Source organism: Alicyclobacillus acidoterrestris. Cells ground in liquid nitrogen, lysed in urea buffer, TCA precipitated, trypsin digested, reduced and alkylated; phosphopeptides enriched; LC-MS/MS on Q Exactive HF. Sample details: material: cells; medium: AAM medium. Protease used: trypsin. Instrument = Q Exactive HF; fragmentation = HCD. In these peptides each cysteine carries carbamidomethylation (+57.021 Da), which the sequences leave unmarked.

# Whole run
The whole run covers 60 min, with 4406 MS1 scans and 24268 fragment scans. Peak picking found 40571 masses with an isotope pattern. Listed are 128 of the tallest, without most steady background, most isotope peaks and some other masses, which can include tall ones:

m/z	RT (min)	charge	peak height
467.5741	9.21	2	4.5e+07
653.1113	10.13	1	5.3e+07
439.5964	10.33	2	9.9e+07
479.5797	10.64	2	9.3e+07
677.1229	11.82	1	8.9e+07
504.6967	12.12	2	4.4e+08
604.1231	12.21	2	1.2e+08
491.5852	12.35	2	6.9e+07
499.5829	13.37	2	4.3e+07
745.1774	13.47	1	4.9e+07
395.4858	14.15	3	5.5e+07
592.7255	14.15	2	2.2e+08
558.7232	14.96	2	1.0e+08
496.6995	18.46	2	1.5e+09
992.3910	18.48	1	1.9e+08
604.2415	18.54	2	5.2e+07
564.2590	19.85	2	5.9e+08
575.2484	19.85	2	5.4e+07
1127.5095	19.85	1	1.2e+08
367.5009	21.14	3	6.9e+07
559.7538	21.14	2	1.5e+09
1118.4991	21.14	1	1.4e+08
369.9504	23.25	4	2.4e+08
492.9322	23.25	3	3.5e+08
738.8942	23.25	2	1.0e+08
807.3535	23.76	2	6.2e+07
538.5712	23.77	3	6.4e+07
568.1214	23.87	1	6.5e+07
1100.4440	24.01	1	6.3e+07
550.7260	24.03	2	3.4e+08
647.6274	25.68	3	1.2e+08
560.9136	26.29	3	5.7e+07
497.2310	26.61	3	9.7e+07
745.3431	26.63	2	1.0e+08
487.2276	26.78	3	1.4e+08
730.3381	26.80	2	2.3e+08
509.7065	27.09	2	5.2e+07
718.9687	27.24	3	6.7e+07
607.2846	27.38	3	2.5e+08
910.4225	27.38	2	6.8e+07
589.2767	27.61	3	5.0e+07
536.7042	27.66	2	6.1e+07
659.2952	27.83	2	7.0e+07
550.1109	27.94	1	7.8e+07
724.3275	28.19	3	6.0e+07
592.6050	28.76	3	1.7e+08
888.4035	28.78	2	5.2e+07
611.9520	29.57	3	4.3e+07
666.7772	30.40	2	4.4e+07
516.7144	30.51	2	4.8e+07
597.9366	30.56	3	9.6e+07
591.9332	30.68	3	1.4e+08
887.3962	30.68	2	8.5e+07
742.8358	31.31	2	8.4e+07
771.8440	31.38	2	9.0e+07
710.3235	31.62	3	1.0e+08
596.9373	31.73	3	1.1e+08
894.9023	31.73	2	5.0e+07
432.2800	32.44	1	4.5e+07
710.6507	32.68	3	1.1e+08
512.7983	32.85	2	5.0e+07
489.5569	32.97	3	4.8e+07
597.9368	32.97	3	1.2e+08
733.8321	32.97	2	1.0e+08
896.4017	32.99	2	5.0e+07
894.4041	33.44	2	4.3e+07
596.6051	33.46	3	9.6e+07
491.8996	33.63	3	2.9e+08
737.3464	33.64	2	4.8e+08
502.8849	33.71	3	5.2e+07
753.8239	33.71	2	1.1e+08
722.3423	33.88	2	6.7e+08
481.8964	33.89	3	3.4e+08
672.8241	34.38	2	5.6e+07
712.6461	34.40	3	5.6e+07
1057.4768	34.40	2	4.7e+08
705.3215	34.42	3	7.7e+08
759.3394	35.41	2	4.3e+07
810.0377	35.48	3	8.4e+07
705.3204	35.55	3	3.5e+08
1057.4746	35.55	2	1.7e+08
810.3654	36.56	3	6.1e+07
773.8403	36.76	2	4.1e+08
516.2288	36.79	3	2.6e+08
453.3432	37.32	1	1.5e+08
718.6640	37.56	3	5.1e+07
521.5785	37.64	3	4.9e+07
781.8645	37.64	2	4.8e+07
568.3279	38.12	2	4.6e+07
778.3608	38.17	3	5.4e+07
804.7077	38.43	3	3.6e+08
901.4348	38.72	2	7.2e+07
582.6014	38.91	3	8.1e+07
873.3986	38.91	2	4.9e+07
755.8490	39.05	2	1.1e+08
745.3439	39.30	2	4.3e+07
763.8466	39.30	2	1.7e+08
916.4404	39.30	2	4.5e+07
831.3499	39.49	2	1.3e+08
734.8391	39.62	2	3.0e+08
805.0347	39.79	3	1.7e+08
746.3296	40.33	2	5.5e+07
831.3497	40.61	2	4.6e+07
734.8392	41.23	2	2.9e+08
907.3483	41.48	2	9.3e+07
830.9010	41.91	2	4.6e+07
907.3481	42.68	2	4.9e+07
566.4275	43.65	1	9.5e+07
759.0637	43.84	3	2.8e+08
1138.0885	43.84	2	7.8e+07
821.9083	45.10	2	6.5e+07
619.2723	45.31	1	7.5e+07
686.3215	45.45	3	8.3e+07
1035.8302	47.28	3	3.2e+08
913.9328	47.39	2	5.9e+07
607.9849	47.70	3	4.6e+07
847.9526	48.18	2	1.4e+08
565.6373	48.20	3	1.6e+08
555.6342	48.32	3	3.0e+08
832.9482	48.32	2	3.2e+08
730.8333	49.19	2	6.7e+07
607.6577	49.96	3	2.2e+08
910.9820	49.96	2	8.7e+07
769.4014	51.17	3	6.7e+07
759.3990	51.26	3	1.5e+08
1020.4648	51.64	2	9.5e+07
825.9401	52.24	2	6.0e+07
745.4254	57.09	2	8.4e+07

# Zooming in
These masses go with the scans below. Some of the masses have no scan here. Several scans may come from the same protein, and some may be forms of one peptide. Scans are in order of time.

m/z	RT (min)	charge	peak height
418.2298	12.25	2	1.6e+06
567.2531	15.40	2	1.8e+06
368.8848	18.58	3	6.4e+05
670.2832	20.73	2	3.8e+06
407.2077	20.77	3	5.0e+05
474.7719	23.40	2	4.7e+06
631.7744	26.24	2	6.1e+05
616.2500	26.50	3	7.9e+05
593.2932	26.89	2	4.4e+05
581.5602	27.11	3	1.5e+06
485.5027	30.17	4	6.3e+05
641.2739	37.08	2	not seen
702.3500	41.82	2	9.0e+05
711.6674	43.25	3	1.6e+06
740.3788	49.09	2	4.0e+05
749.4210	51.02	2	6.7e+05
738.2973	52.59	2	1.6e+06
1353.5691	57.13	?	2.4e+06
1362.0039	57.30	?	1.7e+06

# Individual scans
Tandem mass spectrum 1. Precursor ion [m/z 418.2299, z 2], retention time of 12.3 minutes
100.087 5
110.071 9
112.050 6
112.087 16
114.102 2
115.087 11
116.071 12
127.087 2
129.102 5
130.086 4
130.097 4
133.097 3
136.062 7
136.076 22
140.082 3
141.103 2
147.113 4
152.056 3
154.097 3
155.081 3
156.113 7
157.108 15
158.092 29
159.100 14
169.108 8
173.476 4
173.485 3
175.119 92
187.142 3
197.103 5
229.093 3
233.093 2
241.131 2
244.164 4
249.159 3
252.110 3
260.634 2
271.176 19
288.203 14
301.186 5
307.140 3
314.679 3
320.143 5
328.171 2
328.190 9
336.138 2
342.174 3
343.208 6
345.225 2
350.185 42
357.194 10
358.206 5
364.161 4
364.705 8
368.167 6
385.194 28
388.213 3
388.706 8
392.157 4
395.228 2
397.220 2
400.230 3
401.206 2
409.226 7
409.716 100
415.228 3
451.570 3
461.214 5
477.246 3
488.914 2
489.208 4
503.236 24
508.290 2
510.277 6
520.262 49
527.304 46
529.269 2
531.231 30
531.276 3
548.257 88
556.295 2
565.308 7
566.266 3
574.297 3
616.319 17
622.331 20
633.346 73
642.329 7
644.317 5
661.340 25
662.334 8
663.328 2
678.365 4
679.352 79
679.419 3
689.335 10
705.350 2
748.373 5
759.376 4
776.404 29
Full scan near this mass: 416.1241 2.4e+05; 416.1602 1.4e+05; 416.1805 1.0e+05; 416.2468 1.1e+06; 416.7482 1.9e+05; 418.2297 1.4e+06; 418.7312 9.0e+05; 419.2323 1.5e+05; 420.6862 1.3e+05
Fragment annotation: 175.119 y1 +R, 288.203 y2 +I, 508.290 y4 +GY, 565.308 y5 +G, 622.331 y6 +G, 679.352 y7 +G, 328.171 b4, 385.194 b5 +G, 548.257 b6 +Y, 661.340 b7 +I, 157.108 y1-H2O, 158.092 y1-NH3, 271.176 y2-NH3, 197.103 b2-NH3, 368.167 b5-NH3, 531.231 b6-NH3, 644.317 b7-NH3, 520.262 a6, 633.346 a7, 409.226 precursor-H2O++, 409.716 precursor-NH3++, 229.093 internal-GGGG, 112.087 imm. R-NH3, 136.076 imm. Y
Top hit: RGGGGYIR
Conf.: 99%
Other candidates: none
From: Transcriptional regulator CtsR (K1I37_01520, T0BZQ4)

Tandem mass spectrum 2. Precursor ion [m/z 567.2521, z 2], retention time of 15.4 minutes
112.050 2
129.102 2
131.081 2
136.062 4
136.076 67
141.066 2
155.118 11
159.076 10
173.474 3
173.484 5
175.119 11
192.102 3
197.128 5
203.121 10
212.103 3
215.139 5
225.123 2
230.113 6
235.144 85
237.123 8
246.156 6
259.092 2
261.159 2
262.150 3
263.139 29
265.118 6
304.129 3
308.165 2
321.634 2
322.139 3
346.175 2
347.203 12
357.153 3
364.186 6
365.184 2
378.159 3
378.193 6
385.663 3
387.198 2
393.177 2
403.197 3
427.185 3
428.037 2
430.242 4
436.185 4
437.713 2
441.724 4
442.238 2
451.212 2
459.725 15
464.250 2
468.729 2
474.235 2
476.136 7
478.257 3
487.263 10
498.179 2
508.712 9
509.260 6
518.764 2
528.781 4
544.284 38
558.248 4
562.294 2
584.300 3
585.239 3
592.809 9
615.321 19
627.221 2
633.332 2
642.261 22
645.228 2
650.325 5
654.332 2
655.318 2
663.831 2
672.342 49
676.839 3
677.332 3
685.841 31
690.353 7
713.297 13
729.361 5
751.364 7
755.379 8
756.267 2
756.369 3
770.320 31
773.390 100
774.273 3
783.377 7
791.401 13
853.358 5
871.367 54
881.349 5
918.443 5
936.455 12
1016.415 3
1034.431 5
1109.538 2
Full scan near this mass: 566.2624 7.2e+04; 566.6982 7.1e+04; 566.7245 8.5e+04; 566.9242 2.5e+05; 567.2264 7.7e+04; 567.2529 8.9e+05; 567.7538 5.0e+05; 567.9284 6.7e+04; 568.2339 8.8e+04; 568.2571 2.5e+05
Fragment annotation: 175.119 y1 +R, 246.156 y2 +A, 347.203 y3 +T, 585.239 y5 +GT[Phospho], 642.261 y6 +G, 321.634 y6++, 713.297 y7 +A, 357.153 y7++, 770.320 y8 +G, 385.663 y8++, 871.367 y9 +T, 436.185 y9++, 1034.431 y10 +Y, 263.139 b2 +VY, 364.186 b3 +T, 430.242 y4-H3PO4, 487.263 y5-H3PO4, 544.284 y6-H3PO4, 615.321 y7-H3PO4, 308.165 y7-H3PO4++, 672.342 y8-H3PO4, 773.390 y9-H3PO4, 853.358 y9-H2O, 387.198 y9-H3PO4++, 427.185 y9-H2O++, 936.455 y10-H3PO4, 1016.415 y10-H2O, 468.729 y10-H3PO4++, 508.712 y10-H2O++, 346.175 b3-H2O, 403.197 b4-H2O, 474.235 b5-H2O, 235.144 a2, 558.248 precursor-H2O++, 131.081 internal-TG-CO, 141.066 internal-TG-H2O, 159.076 internal-TG, 212.103 internal-TGA-H2O, 230.113 internal-TGA, 237.123 internal-YT-CO, 265.118 internal-YT, 304.129 internal-YTG-H2O, 322.139 internal-YTG, 393.177 internal-YTGA, 136.076 imm. Y
Top hit: VYTGAGGT[Phospho]TAR
Conf.: 95%
Other candidates: none
From: 3-phosphoshikimate 1-carboxyvinyltransferase (aroA, T0CUL3)

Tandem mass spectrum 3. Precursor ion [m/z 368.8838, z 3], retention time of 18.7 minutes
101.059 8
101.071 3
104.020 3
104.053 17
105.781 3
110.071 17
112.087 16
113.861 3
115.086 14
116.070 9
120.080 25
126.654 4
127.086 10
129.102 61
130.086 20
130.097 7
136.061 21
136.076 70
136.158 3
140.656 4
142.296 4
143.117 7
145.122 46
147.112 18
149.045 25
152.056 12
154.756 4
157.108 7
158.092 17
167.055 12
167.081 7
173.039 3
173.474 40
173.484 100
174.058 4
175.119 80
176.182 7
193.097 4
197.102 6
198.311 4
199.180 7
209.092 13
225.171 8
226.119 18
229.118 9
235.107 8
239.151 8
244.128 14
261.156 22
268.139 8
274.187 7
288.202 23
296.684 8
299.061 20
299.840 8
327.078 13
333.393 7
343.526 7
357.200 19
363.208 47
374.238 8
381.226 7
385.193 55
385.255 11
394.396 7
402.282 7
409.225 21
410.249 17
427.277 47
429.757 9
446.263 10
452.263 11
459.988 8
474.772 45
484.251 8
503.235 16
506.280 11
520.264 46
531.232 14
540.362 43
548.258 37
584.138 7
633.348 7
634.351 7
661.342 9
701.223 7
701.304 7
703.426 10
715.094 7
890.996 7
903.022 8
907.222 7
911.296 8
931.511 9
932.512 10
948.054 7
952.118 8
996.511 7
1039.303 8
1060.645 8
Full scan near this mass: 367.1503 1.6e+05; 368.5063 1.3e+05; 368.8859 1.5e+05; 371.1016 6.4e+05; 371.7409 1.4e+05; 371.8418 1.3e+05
Against scan 1, this peptide measures about 269.18 Da heavier. The peaks in common include scan 1's b5, b6, b7, y1 and y2.
Fragment annotation: 175.119 y1 +R, 288.202 y2 +I, 446.263 y8++, 474.772 y9++ +G, 385.193 b5, 548.258 b6 +Y, 661.342 b7 +I, 409.225 b8++ +R, 157.108 y1-H2O, 158.092 y1-NH3, 427.277 y3-NH3, 540.362 y4-NH3, 703.426 y5-NH3, 931.511 y9-NH3, 197.102 b2-NH3, 531.232 b6-NH3, 357.200 a5, 520.264 a6, 633.348 a7, 363.208 precursor-NH3+++, 112.087 imm. R-NH3, 136.076 imm. Y, 932.512 y9-NH3 isotope
Top hit: RGGGGYIRIR
Conf.: 99%
Other candidates: none
From: Transcriptional regulator CtsR (K1I37_01520, T0BZQ4)

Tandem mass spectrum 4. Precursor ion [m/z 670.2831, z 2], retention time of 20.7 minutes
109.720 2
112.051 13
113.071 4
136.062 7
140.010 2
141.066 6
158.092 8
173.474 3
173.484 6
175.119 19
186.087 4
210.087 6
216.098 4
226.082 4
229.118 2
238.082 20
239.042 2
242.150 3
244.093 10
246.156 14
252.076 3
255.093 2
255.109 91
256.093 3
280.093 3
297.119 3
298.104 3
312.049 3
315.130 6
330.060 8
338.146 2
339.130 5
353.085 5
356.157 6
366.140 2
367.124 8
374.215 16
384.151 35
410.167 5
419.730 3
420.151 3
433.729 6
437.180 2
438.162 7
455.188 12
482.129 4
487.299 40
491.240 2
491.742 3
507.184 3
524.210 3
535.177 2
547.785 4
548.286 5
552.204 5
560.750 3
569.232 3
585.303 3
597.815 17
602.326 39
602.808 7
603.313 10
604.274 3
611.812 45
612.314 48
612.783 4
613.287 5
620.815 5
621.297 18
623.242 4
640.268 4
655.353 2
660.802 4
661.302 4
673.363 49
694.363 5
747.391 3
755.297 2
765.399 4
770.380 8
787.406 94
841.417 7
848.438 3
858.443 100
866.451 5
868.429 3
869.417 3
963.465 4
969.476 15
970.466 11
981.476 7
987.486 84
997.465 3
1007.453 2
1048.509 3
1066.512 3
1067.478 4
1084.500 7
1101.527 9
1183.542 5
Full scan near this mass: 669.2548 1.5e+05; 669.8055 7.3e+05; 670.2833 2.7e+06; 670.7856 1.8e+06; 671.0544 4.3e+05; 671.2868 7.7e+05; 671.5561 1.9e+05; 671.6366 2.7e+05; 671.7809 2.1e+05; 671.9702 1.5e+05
Fragment annotation: 175.119 y1 +R, 246.156 y2 +A, 374.215 y3 +Q, 487.299 y4 +L, 602.326 y5 +D, 673.363 y6 +A, 787.406 y7 +N, 858.443 y8 +A, 987.486 y9 +E, 1101.527 y10 +N, 239.042 b2 +S[Phospho]A, 353.085 b3 +N, 482.129 b4 +E, 158.092 y1-NH3, 585.303 y5-NH3, 655.353 y6-H2O, 770.380 y7-NH3, 841.417 y8-NH3, 969.476 y9-H2O, 970.466 y9-NH3, 1084.500 y10-NH3, 141.066 b2-H3PO4, 255.109 b3-H3PO4, 384.151 b4-H3PO4, 455.188 b5-H3PO4, 569.232 b6-H3PO4, 640.268 b7-H3PO4, 755.297 b8-H3PO4, 1067.478 b11-H3PO4, 140.010 a1, 621.297 precursor-H3PO4++, 186.087 internal-AN, 216.098 internal-NE-CO, 226.082 internal-NE-H2O, 229.118 internal-DL, 242.150 internal-LQ, 244.093 internal-NE, 297.119 internal-ANE-H2O, 315.130 internal-ANE
Top hit: S[Phospho]ANEANADLQAR
Conf.: 99%
Other candidates: none
From: 3-phosphoshikimate 1-carboxyvinyltransferase (aroA, T0CUL3)

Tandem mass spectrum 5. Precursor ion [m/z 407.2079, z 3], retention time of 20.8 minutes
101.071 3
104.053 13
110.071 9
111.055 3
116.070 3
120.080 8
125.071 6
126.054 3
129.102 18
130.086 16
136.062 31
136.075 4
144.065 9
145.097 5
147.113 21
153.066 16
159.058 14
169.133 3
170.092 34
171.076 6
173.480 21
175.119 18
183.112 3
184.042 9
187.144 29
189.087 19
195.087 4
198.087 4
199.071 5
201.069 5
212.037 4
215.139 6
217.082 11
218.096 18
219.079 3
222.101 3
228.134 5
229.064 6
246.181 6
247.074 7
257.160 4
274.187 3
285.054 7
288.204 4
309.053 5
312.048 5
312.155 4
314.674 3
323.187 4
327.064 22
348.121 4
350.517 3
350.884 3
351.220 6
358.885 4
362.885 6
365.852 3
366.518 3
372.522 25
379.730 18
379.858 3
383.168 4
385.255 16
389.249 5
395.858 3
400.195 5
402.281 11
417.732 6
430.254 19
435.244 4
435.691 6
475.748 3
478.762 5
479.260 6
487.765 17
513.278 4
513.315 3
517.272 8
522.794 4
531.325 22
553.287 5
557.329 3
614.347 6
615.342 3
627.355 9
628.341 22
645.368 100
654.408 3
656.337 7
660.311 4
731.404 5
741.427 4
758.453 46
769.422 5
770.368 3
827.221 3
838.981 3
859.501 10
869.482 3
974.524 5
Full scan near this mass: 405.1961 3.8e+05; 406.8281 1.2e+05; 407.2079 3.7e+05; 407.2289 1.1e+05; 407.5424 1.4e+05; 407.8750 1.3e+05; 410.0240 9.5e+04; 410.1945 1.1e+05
Fragment annotation: 147.113 y1 +K, 246.181 y2 +V, 402.281 y3 +R, 531.325 y4 +E, 645.368 y5 +N, 323.187 y5++, 758.453 y6 +L, 379.730 y6++, 859.501 y7 +T, 430.254 y7++, 974.524 y8 +D, 487.765 y8++, 553.287 y9++ +M, 129.102 y1-H2O, 130.086 y1-NH3, 385.255 y3-NH3, 513.315 y4-H2O, 257.160 y4-H2O++, 627.355 y5-H2O, 628.341 y5-NH3, 314.674 y5-NH3++, 741.427 y6-NH3, 478.762 y8-H2O++, 479.260 y8-NH3++, 229.064 b2-NH3, 218.096 a2, 187.144 internal-TL-CO, 189.087 internal-DT-CO, 199.071 internal-DT-H2O, 215.139 internal-TL, 217.082 internal-DT, 219.079 internal-MD-CO, 228.134 internal-LN, 247.074 internal-MD, 348.121 internal-MDT, 400.195 internal-NER, 513.278 internal-LNER, 104.053 imm. M
Top hit: NMDTLNERVK
Conf.: 99%
Other candidates: none
From: Peroxiredoxin (K1I37_07755, A0A9E6ZPG7)

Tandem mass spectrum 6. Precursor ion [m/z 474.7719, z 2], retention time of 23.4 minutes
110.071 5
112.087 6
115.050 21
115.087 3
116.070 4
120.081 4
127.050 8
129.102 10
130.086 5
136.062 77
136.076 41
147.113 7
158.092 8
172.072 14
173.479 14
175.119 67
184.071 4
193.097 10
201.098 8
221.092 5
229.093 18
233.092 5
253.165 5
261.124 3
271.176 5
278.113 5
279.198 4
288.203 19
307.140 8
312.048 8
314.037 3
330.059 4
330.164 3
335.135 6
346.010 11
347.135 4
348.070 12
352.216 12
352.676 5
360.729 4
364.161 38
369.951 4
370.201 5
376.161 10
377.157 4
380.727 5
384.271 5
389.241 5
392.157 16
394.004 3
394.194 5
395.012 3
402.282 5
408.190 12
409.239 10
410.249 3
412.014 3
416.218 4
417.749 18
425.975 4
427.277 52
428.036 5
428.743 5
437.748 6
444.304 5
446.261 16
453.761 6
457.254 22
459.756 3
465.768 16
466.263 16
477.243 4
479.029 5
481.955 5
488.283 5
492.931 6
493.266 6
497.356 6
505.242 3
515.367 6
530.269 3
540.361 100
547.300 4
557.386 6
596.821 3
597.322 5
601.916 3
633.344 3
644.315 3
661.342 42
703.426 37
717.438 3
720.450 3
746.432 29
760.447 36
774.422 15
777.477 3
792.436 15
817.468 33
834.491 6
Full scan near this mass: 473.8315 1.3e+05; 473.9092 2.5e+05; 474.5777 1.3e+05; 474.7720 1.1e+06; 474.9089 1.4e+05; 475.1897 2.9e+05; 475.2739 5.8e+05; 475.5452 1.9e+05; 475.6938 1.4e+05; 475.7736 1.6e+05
Against scan 3, the neutral mass is about 156.10 Da lighter. The peaks in common include scan 3's y1, y2 and y8++. Moved by the same mass: scan 3's b5 to 229.093 (b4 here), b6 to 392.157 (b5 here), b7 to 505.242 (b6 here).
Fragment annotation: 175.119 y1 +R, 288.203 y2 +I, 444.304 y3 +R, 557.386 y4 +I, 279.198 y4++, 720.450 y5 +Y, 360.729 y5++, 777.477 y6 +G, 389.241 y6++, 834.491 y7 +G, 417.749 y7++, 446.261 y8++ +G, 115.050 b2 +GG, 172.072 b3 +G, 229.093 b4 +G, 392.157 b5 +Y, 505.242 b6 +I, 661.342 b7 +R, 774.422 b8 +I, 158.092 y1-NH3, 271.176 y2-NH3, 427.277 y3-NH3, 540.361 y4-NH3, 703.426 y5-NH3, 352.216 y5-NH3++, 760.447 y6-NH3, 380.727 y6-NH3++, 817.468 y7-NH3, 409.239 y7-NH3++, 437.748 y8-NH3++, 644.315 b7-NH3, 201.098 a4, 364.161 a5, 477.243 a6, 633.344 a7, 746.432 a8, 465.768 precursor-H2O++, 466.263 precursor-NH3++, 193.097 internal-GY-CO, 221.092 internal-GY, 278.113 internal-GGY, 335.135 internal-GGGY, 112.087 imm. R-NH3, 136.076 imm. Y
Top hit: GGGGYIRIR
Conf.: 99%
Other candidates: none
From: Transcriptional regulator CtsR (K1I37_01520, T0BZQ4)

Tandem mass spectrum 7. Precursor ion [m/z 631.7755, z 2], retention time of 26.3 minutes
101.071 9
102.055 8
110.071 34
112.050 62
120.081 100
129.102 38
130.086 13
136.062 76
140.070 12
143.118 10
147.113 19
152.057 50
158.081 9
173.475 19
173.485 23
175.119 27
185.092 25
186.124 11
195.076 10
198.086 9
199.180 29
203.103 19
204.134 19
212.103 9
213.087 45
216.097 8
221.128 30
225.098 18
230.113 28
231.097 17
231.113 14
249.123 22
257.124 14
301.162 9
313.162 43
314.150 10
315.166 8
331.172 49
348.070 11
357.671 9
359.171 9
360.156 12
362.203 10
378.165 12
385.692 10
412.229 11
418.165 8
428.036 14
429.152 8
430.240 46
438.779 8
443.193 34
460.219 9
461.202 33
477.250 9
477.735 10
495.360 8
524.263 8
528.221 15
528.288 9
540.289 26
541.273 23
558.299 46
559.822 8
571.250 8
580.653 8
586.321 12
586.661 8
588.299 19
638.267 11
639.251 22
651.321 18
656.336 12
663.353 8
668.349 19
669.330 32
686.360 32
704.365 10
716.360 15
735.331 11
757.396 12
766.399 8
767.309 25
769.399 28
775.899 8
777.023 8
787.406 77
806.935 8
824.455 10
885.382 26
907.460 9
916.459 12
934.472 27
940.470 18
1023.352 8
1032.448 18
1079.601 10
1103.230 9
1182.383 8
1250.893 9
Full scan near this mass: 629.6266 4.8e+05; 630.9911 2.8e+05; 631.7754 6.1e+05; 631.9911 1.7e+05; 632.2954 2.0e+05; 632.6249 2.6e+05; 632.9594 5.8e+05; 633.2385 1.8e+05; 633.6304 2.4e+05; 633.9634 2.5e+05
Fragment annotation: 175.119 y1 +R, 429.152 y3 +SS[Phospho], 528.221 y4 +V, 885.382 y7 +TQQ, 443.193 y7++, 1032.448 y8 +F, 231.097 b2 +ET, 378.165 b3 +F, 735.331 b6 +TQQ, 331.172 y3-H3PO4, 430.240 y4-H3PO4, 558.299 y5-H3PO4, 638.267 y5-H2O, 639.251 y5-NH3, 686.360 y6-H3PO4, 767.309 y6-NH3, 787.406 y7-H3PO4, 934.472 y8-H3PO4, 213.087 b2-H2O, 360.156 b3-H2O, 461.202 b4-H2O, 102.055 a1, 203.103 a2, 315.166 internal-QVS, 101.071 imm. Q, 120.081 imm. F
Top hit: ETFTQQVSS[Phospho]R
Conf.: 80%
Other candidates: ETFTQQVS[Phospho]SR, 15%
Same sequence; the site is what is uncertain.
From: MFS transporter (K1I37_19935, T0DTS6)

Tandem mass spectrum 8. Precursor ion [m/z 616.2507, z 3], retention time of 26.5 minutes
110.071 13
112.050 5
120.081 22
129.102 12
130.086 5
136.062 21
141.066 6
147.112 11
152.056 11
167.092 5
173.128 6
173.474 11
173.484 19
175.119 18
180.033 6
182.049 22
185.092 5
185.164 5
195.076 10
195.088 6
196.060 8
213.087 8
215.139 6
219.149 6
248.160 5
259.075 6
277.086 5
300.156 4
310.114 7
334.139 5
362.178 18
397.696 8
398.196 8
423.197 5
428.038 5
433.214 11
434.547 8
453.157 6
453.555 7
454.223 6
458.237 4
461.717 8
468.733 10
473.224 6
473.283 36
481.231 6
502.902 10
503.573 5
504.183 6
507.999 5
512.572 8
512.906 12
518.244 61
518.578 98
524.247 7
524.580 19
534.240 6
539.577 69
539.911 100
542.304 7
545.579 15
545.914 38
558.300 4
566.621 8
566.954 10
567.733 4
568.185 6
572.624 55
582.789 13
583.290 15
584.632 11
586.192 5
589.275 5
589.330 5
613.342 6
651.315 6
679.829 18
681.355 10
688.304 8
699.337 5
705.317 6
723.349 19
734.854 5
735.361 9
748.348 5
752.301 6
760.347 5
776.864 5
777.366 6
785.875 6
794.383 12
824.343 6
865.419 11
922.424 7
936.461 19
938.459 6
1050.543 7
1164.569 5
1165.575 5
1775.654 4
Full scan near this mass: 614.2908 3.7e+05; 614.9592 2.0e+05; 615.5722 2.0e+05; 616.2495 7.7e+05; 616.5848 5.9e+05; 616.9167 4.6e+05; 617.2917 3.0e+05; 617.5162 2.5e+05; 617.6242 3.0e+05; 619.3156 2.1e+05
Fragment annotation: none
Top hit: not identified

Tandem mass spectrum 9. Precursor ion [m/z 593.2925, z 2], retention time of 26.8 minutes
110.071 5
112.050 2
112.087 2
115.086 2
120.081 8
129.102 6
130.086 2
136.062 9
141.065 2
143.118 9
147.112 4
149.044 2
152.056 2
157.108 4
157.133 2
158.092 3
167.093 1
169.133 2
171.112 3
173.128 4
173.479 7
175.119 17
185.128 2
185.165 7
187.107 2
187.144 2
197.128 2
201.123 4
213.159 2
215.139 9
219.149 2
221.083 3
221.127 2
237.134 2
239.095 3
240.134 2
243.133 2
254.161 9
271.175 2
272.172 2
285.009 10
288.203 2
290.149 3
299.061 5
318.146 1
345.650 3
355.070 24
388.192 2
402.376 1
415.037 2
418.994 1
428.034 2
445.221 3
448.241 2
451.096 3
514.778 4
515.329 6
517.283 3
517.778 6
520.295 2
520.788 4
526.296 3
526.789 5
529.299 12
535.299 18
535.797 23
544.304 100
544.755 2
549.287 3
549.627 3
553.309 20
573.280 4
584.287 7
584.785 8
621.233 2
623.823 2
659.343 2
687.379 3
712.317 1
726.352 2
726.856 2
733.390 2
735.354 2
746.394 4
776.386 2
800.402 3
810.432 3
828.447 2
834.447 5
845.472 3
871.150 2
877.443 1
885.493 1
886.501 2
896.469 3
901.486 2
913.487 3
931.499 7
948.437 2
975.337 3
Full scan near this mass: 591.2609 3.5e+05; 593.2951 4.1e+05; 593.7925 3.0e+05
Fragment annotation: 175.119 y1 +R, 288.203 y2 +L, 515.329 y5 +GGI, 254.161 b2 +RP, 157.108 y1-H2O, 158.092 y1-NH3, 271.175 y2-NH3, 834.447 y8-H3PO4, 931.499 y9-H3PO4, 237.134 b2-NH3, 573.280 b5-H3PO4, 800.402 b8-H3PO4, 913.487 b9-H3PO4, 544.304 precursor-H3PO4++, 584.287 precursor-H2O++, 584.785 precursor-NH3++, 112.087 imm. R-NH3
Top hit: RPYSS[Phospho]GGILR
Conf.: 25%
Other candidates: RPYS[Phospho]SGGILR, 10%
Same sequence; the site is what is uncertain.
From: ABC transporter ATP-binding protein (K1I37_03825, T0BUQ0), if the peptide is right

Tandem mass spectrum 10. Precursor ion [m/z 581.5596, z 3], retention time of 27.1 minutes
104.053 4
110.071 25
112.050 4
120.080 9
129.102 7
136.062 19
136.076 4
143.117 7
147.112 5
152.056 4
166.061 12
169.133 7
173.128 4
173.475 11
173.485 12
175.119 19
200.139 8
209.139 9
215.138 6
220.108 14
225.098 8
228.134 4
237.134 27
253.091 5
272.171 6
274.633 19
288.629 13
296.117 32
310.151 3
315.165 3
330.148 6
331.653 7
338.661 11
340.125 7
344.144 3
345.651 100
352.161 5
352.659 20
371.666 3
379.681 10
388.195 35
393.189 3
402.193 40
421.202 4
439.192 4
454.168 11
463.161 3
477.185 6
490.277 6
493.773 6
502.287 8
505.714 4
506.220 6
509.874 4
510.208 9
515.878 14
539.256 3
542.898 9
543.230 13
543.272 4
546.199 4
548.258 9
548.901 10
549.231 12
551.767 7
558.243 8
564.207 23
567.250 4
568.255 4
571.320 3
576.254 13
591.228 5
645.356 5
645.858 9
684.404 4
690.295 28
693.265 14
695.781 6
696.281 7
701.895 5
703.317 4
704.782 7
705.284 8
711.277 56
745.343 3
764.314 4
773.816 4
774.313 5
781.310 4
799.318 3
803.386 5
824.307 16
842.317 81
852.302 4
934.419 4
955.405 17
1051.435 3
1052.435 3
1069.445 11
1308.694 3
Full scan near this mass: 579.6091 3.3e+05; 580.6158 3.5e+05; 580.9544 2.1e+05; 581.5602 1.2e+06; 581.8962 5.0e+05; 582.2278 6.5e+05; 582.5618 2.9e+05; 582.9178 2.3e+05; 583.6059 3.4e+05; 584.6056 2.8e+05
Fragment annotation: none
Top hit: no peptide assigned

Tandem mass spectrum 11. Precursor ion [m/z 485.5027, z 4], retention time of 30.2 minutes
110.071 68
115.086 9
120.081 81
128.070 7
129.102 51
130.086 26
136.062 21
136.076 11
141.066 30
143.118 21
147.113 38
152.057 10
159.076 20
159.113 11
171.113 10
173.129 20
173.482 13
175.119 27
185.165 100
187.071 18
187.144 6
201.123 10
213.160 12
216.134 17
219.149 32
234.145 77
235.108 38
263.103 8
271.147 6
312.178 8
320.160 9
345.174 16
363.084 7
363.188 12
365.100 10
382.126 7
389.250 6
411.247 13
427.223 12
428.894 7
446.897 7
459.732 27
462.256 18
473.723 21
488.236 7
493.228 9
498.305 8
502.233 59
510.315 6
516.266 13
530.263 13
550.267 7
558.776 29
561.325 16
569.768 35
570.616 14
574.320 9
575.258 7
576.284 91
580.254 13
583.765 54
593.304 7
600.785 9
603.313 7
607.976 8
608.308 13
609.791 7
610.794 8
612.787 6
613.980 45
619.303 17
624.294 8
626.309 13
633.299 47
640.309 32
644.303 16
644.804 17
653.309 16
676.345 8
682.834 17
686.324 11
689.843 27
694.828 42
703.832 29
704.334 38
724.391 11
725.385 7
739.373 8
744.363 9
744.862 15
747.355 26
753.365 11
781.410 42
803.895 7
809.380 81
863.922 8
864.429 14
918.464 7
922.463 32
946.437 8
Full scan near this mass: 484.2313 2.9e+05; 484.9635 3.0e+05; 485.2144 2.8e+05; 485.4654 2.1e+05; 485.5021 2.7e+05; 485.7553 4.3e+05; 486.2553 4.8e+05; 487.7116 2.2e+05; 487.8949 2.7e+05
Fragment annotation: 147.113 y1 +K, 234.145 y2 +S, 363.188 y3 +E, 462.256 y4 +V, 561.325 y5 +V, 724.391 y6 +Y, 781.410 y7 +G, 918.464 y8 +H, 863.922 y15++, 576.284 y15+++, 613.980 y16+++ +I, 213.160 b2 +VI, 608.308 b11++, 689.843 b12++ +Y, 739.373 b13++ +V, 129.102 y1-H2O, 130.086 y1-NH3, 216.134 y2-H2O, 345.174 y3-H2O, 609.791 y11-NH3++, 682.834 y12-H2O++, 185.165 a2, 320.160 internal-GYV, 110.071 imm. H, 120.081 imm. F, 136.076 imm. Y, 864.429 y15++ isotope
Top hit: VISTRFTTDHGYVVESK
Conf.: 99%
Other candidates: none
From: Transcriptional regulator CtsR (K1I37_01520, T0BZQ4)

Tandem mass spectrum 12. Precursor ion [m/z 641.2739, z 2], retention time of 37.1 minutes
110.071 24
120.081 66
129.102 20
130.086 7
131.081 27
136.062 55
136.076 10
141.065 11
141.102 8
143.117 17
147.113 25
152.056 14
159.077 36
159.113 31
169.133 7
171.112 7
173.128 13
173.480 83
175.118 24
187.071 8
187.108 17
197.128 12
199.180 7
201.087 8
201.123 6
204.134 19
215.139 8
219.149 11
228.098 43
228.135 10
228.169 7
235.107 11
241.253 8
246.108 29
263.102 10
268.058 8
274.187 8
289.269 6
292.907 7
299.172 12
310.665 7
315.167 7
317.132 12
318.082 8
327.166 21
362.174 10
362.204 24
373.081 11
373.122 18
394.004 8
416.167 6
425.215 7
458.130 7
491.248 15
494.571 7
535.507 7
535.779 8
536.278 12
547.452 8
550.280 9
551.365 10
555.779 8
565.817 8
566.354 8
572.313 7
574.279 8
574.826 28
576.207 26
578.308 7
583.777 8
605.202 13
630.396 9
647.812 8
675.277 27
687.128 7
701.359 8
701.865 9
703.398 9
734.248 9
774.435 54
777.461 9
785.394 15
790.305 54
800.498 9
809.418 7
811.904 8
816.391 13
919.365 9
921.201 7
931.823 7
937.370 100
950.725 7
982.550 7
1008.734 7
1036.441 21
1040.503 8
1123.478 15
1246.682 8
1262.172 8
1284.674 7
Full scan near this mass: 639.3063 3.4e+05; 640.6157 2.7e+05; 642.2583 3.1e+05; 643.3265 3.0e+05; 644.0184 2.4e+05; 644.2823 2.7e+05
Fragment annotation: 147.113 y1 +K, 204.134 y2 +G, 576.207 y4 +Y[Phospho]E, 675.277 y5 +V, 790.305 y6 +D, 937.370 y7 +F, 1036.441 y8 +V, 1123.478 y9 +S, 159.077 b2 +SA, 246.108 b3 +S, 129.102 y1-H2O, 130.086 y1-NH3, 187.108 y2-NH3, 315.167 y3-H2O, 919.365 y7-H2O, 141.065 b2-H2O, 228.098 b3-H2O, 327.166 b4-H2O, 131.081 a2, 362.174 internal-VFD, 458.130 internal-DVY[Phospho], 605.202 internal-FDVY[Phospho], 120.081 imm. F, 136.076 imm. Y
Top hit: SASVFDVY[Phospho]EGK
Conf.: 99%
Other candidates: none
From: Phenylalanine--tRNA ligase beta subunit (pheT, T0CX86)

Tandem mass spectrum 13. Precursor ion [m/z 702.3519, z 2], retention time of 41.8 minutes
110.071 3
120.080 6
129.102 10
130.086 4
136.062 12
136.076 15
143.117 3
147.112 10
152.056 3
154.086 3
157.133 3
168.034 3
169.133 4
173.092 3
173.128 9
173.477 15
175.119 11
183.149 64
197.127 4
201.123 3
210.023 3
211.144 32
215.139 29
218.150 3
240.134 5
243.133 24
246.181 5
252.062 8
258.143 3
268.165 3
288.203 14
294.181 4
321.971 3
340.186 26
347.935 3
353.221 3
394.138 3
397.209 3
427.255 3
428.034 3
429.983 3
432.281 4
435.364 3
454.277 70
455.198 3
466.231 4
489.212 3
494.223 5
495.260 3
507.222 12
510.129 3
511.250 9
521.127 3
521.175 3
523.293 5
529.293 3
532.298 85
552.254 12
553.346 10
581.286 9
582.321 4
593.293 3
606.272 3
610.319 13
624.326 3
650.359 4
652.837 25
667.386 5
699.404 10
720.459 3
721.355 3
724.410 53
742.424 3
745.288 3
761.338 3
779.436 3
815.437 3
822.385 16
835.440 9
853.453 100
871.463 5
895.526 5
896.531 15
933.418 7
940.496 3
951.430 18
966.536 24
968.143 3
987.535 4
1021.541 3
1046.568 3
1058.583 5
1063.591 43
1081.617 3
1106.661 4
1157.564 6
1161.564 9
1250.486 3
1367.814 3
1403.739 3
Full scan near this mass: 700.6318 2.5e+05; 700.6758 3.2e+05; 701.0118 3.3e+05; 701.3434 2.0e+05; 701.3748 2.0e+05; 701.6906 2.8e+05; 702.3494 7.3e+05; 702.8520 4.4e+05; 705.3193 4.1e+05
Fragment annotation: 175.119 y1 +R, 288.203 y2 +L, 455.198 y3 +S[Phospho], 552.254 y4 +P, 822.385 y7 +GNV, 951.430 y8 +E, 1161.564 y10 +PI, 581.286 y10++, 243.133 b2 +LE, 340.186 b3 +P, 454.277 y4-H3PO4, 553.346 y5-H3PO4, 667.386 y6-H3PO4, 724.410 y7-H3PO4, 853.453 y8-H3PO4, 933.418 y8-H2O, 966.536 y9-H3PO4, 1063.591 y10-H3PO4, 532.298 y10-H3PO4++, 215.139 a2, 169.133 internal-VP-CO, 183.149 internal-PI-CO, 197.127 internal-VP, 211.144 internal-PI, 397.209 internal-PIEG, 511.250 internal-PIEGN, 610.319 internal-PIEGNV
Top hit: LEPIEGNVPS[Phospho]LR
Conf.: 99%
Other candidates: none
From: ABC transporter ATP-binding protein (K1I37_08290, A0A9E6ZUN4)

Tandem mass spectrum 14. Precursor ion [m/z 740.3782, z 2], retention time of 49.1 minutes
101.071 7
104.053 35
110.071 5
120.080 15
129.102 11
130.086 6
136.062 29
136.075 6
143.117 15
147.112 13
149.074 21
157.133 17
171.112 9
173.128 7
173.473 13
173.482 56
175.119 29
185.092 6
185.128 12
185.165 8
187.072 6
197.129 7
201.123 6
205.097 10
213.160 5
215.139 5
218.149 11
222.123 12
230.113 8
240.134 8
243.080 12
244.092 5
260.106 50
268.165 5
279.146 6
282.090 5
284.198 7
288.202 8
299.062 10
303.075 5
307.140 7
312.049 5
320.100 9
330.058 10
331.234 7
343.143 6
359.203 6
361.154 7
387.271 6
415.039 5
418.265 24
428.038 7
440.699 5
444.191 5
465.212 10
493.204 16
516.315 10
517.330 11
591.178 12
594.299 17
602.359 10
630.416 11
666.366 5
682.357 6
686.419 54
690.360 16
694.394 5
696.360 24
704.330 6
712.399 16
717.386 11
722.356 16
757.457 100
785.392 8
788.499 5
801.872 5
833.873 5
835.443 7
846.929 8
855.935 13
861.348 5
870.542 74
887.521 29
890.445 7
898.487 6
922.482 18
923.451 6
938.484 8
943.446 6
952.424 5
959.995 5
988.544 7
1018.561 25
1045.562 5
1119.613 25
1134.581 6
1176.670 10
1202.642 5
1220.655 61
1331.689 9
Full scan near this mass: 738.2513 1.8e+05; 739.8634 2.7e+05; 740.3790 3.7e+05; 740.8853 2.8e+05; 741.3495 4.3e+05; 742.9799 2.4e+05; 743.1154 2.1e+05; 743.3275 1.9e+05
Fragment annotation: 147.112 y1 +K, 218.149 y2 +A, 331.234 y3 +L, 418.265 y4 +S, 517.330 y5 +V, 630.416 y6 +L, 887.521 y8 +EQ, 1018.561 y9 +M, 1119.613 y10 +T, 1220.655 y11 +T, 260.106 b2 +MQ, 361.154 b3 +T, 129.102 y1-H2O, 130.086 y1-NH3, 201.123 y2-NH3, 1202.642 y11-H2O, 1331.689 y12-NH3, 243.080 b2-NH3, 343.143 b3-H2O, 444.191 b4-H2O, 101.071 imm. Q, 104.053 imm. M
Top hit: MQTTMEQLVSLAK
Conf.: 99%
Other candidates: none
From: Glycine--tRNA ligase (glyQS, T0BPF1)

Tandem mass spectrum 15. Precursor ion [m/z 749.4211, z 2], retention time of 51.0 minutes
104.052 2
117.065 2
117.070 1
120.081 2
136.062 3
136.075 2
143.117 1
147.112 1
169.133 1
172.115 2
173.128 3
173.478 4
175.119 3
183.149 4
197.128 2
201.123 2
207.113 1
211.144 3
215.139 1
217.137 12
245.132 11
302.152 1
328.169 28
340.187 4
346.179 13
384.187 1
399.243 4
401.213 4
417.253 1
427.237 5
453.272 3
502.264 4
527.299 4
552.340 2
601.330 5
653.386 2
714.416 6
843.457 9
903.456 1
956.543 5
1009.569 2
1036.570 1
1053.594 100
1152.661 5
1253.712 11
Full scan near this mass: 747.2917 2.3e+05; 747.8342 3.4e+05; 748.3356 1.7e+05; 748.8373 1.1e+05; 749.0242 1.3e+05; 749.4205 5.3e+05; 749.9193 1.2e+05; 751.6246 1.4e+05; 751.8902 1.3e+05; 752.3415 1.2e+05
Fragment annotation: 175.119 y1 +R, 401.213 y3 +PE, 502.264 y4 +T, 601.330 y5 +V, 714.416 y6 +I, 843.457 y7 +E, 956.543 y8 +L, 1053.594 y9 +P, 527.299 y9++, 1152.661 y10 +V, 1253.712 y11 +T, 245.132 b2 +ML, 346.179 b3 +T, 384.187 y3-NH3, 1036.570 y9-NH3, 328.169 b3-H2O, 427.237 b4-H2O, 217.137 a2, 169.133 internal-VP-CO, 173.128 internal-TV-CO, 183.149 internal-PL-CO, 197.128 internal-VP, 201.123 internal-TV, 211.144 internal-PL, 215.139 internal-LT, 340.187 internal-PLE, 453.272 internal-PLEI, 552.340 internal-PLEIV, 653.386 internal-PLEIVT, 104.052 imm. M
Top hit: MLTVPLEIVTPER
Conf.: 99%
Other candidates: none
From: ATP synthase epsilon chain (atpC, A0A9E7CZZ5)

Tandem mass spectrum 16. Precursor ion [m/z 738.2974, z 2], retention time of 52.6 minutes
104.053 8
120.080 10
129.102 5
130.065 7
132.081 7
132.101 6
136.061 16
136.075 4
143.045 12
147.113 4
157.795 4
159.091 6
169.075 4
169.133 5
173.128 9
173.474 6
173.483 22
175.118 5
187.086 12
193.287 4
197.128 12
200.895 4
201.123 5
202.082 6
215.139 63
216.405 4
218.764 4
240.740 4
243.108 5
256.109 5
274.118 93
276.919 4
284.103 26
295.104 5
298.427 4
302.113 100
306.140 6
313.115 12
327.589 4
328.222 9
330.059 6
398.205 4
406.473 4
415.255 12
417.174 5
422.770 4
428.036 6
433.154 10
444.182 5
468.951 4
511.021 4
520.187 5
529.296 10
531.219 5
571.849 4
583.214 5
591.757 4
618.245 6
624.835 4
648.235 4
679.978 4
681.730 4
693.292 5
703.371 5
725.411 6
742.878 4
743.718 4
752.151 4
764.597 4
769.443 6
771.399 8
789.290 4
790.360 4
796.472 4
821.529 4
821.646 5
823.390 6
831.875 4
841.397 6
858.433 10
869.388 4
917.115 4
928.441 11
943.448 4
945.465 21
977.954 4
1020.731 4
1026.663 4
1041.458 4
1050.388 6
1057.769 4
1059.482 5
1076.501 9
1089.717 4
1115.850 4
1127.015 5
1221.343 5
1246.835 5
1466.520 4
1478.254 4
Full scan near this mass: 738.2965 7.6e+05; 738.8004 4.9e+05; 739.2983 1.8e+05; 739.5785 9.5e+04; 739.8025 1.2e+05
Fragment annotation: 132.101 y1 +L, 313.115 y2 +T[Phospho], 302.113 b2 +DW, 433.154 b3 +M, 520.187 b4 +S, 1050.388 b9, 215.139 y2-H3PO4, 295.104 y2-H2O, 328.222 y3-H3PO4, 415.255 y4-H3PO4, 529.296 y5-H3PO4, 771.399 y7-H3PO4, 858.433 y8-H3PO4, 945.465 y9-H3PO4, 1076.501 y10-H3PO4, 284.103 b2-H2O, 274.118 a2, 173.128 internal-SI-CO, 201.123 internal-SI, 202.082 internal-SN, 243.108 internal-NQ, 417.174 internal-SSNQ, 444.182 internal-SNQN, 104.053 imm. M, 159.091 imm. W
Top hit: DWMSSNQNSIT[Phospho]L
Conf.: 99%
Other candidates: none
From: Sugar porter family MFS transporter (K1I37_13800, T0CV73)

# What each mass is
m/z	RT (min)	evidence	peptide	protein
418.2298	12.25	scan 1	RGGGGYIR	Transcriptional regulator CtsR (T0BZQ4)
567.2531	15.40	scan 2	VYTGAGGT[Phospho]TAR	aroA
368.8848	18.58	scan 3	RGGGGYIRIR	Transcriptional regulator CtsR (T0BZQ4)
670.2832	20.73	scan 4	S[Phospho]ANEANADLQAR	aroA
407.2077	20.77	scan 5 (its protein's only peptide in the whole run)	NMDTLNERVK	Peroxiredoxin (A0A9E6ZPG7) (rests on one peptide)
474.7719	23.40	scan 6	GGGGYIRIR	Transcriptional regulator CtsR (T0BZQ4)
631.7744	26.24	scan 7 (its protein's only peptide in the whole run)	ETFTQQVSS[Phospho]R (site uncertain)	MFS transporter (T0DTS6) (rests on one peptide)
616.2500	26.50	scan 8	unknown	-
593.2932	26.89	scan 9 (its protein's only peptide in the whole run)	RPYSS[Phospho]GGILR (only a guess)	ABC transporter ATP-binding protein (T0BUQ0), if the peptide is right (rests on one peptide)
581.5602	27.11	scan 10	unknown	-
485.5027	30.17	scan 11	VISTRFTTDHGYVVESK	Transcriptional regulator CtsR (T0BZQ4)
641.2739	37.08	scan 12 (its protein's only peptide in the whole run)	SASVFDVY[Phospho]EGK	pheT (rests on one peptide)
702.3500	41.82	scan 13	LEPIEGNVPS[Phospho]LR	ABC transporter ATP-binding protein (A0A9E6ZUN4)
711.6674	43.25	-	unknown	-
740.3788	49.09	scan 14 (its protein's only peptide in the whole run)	MQTTMEQLVSLAK	glyQS (rests on one peptide)
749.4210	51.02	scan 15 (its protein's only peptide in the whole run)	MLTVPLEIVTPER	atpC (rests on one peptide)
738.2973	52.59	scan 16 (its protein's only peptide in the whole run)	DWMSSNQNSIT[Phospho]L	Sugar porter family MFS transporter (T0CV73) (rests on one peptide)
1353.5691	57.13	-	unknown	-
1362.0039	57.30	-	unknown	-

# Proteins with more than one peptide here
- Scans 1, 3, 6 and 11: 4 peptides of Transcriptional regulator CtsR (K1I37_01520, T0BZQ4). These scans cover residues 46-72 of its 158 residues.
- Scans 2 and 4: 2 peptides of 3-phosphoshikimate 1-carboxyvinyltransferase (aroA, T0CUL3). These scans cover residues 2-13 and 108-118 of its 451 residues.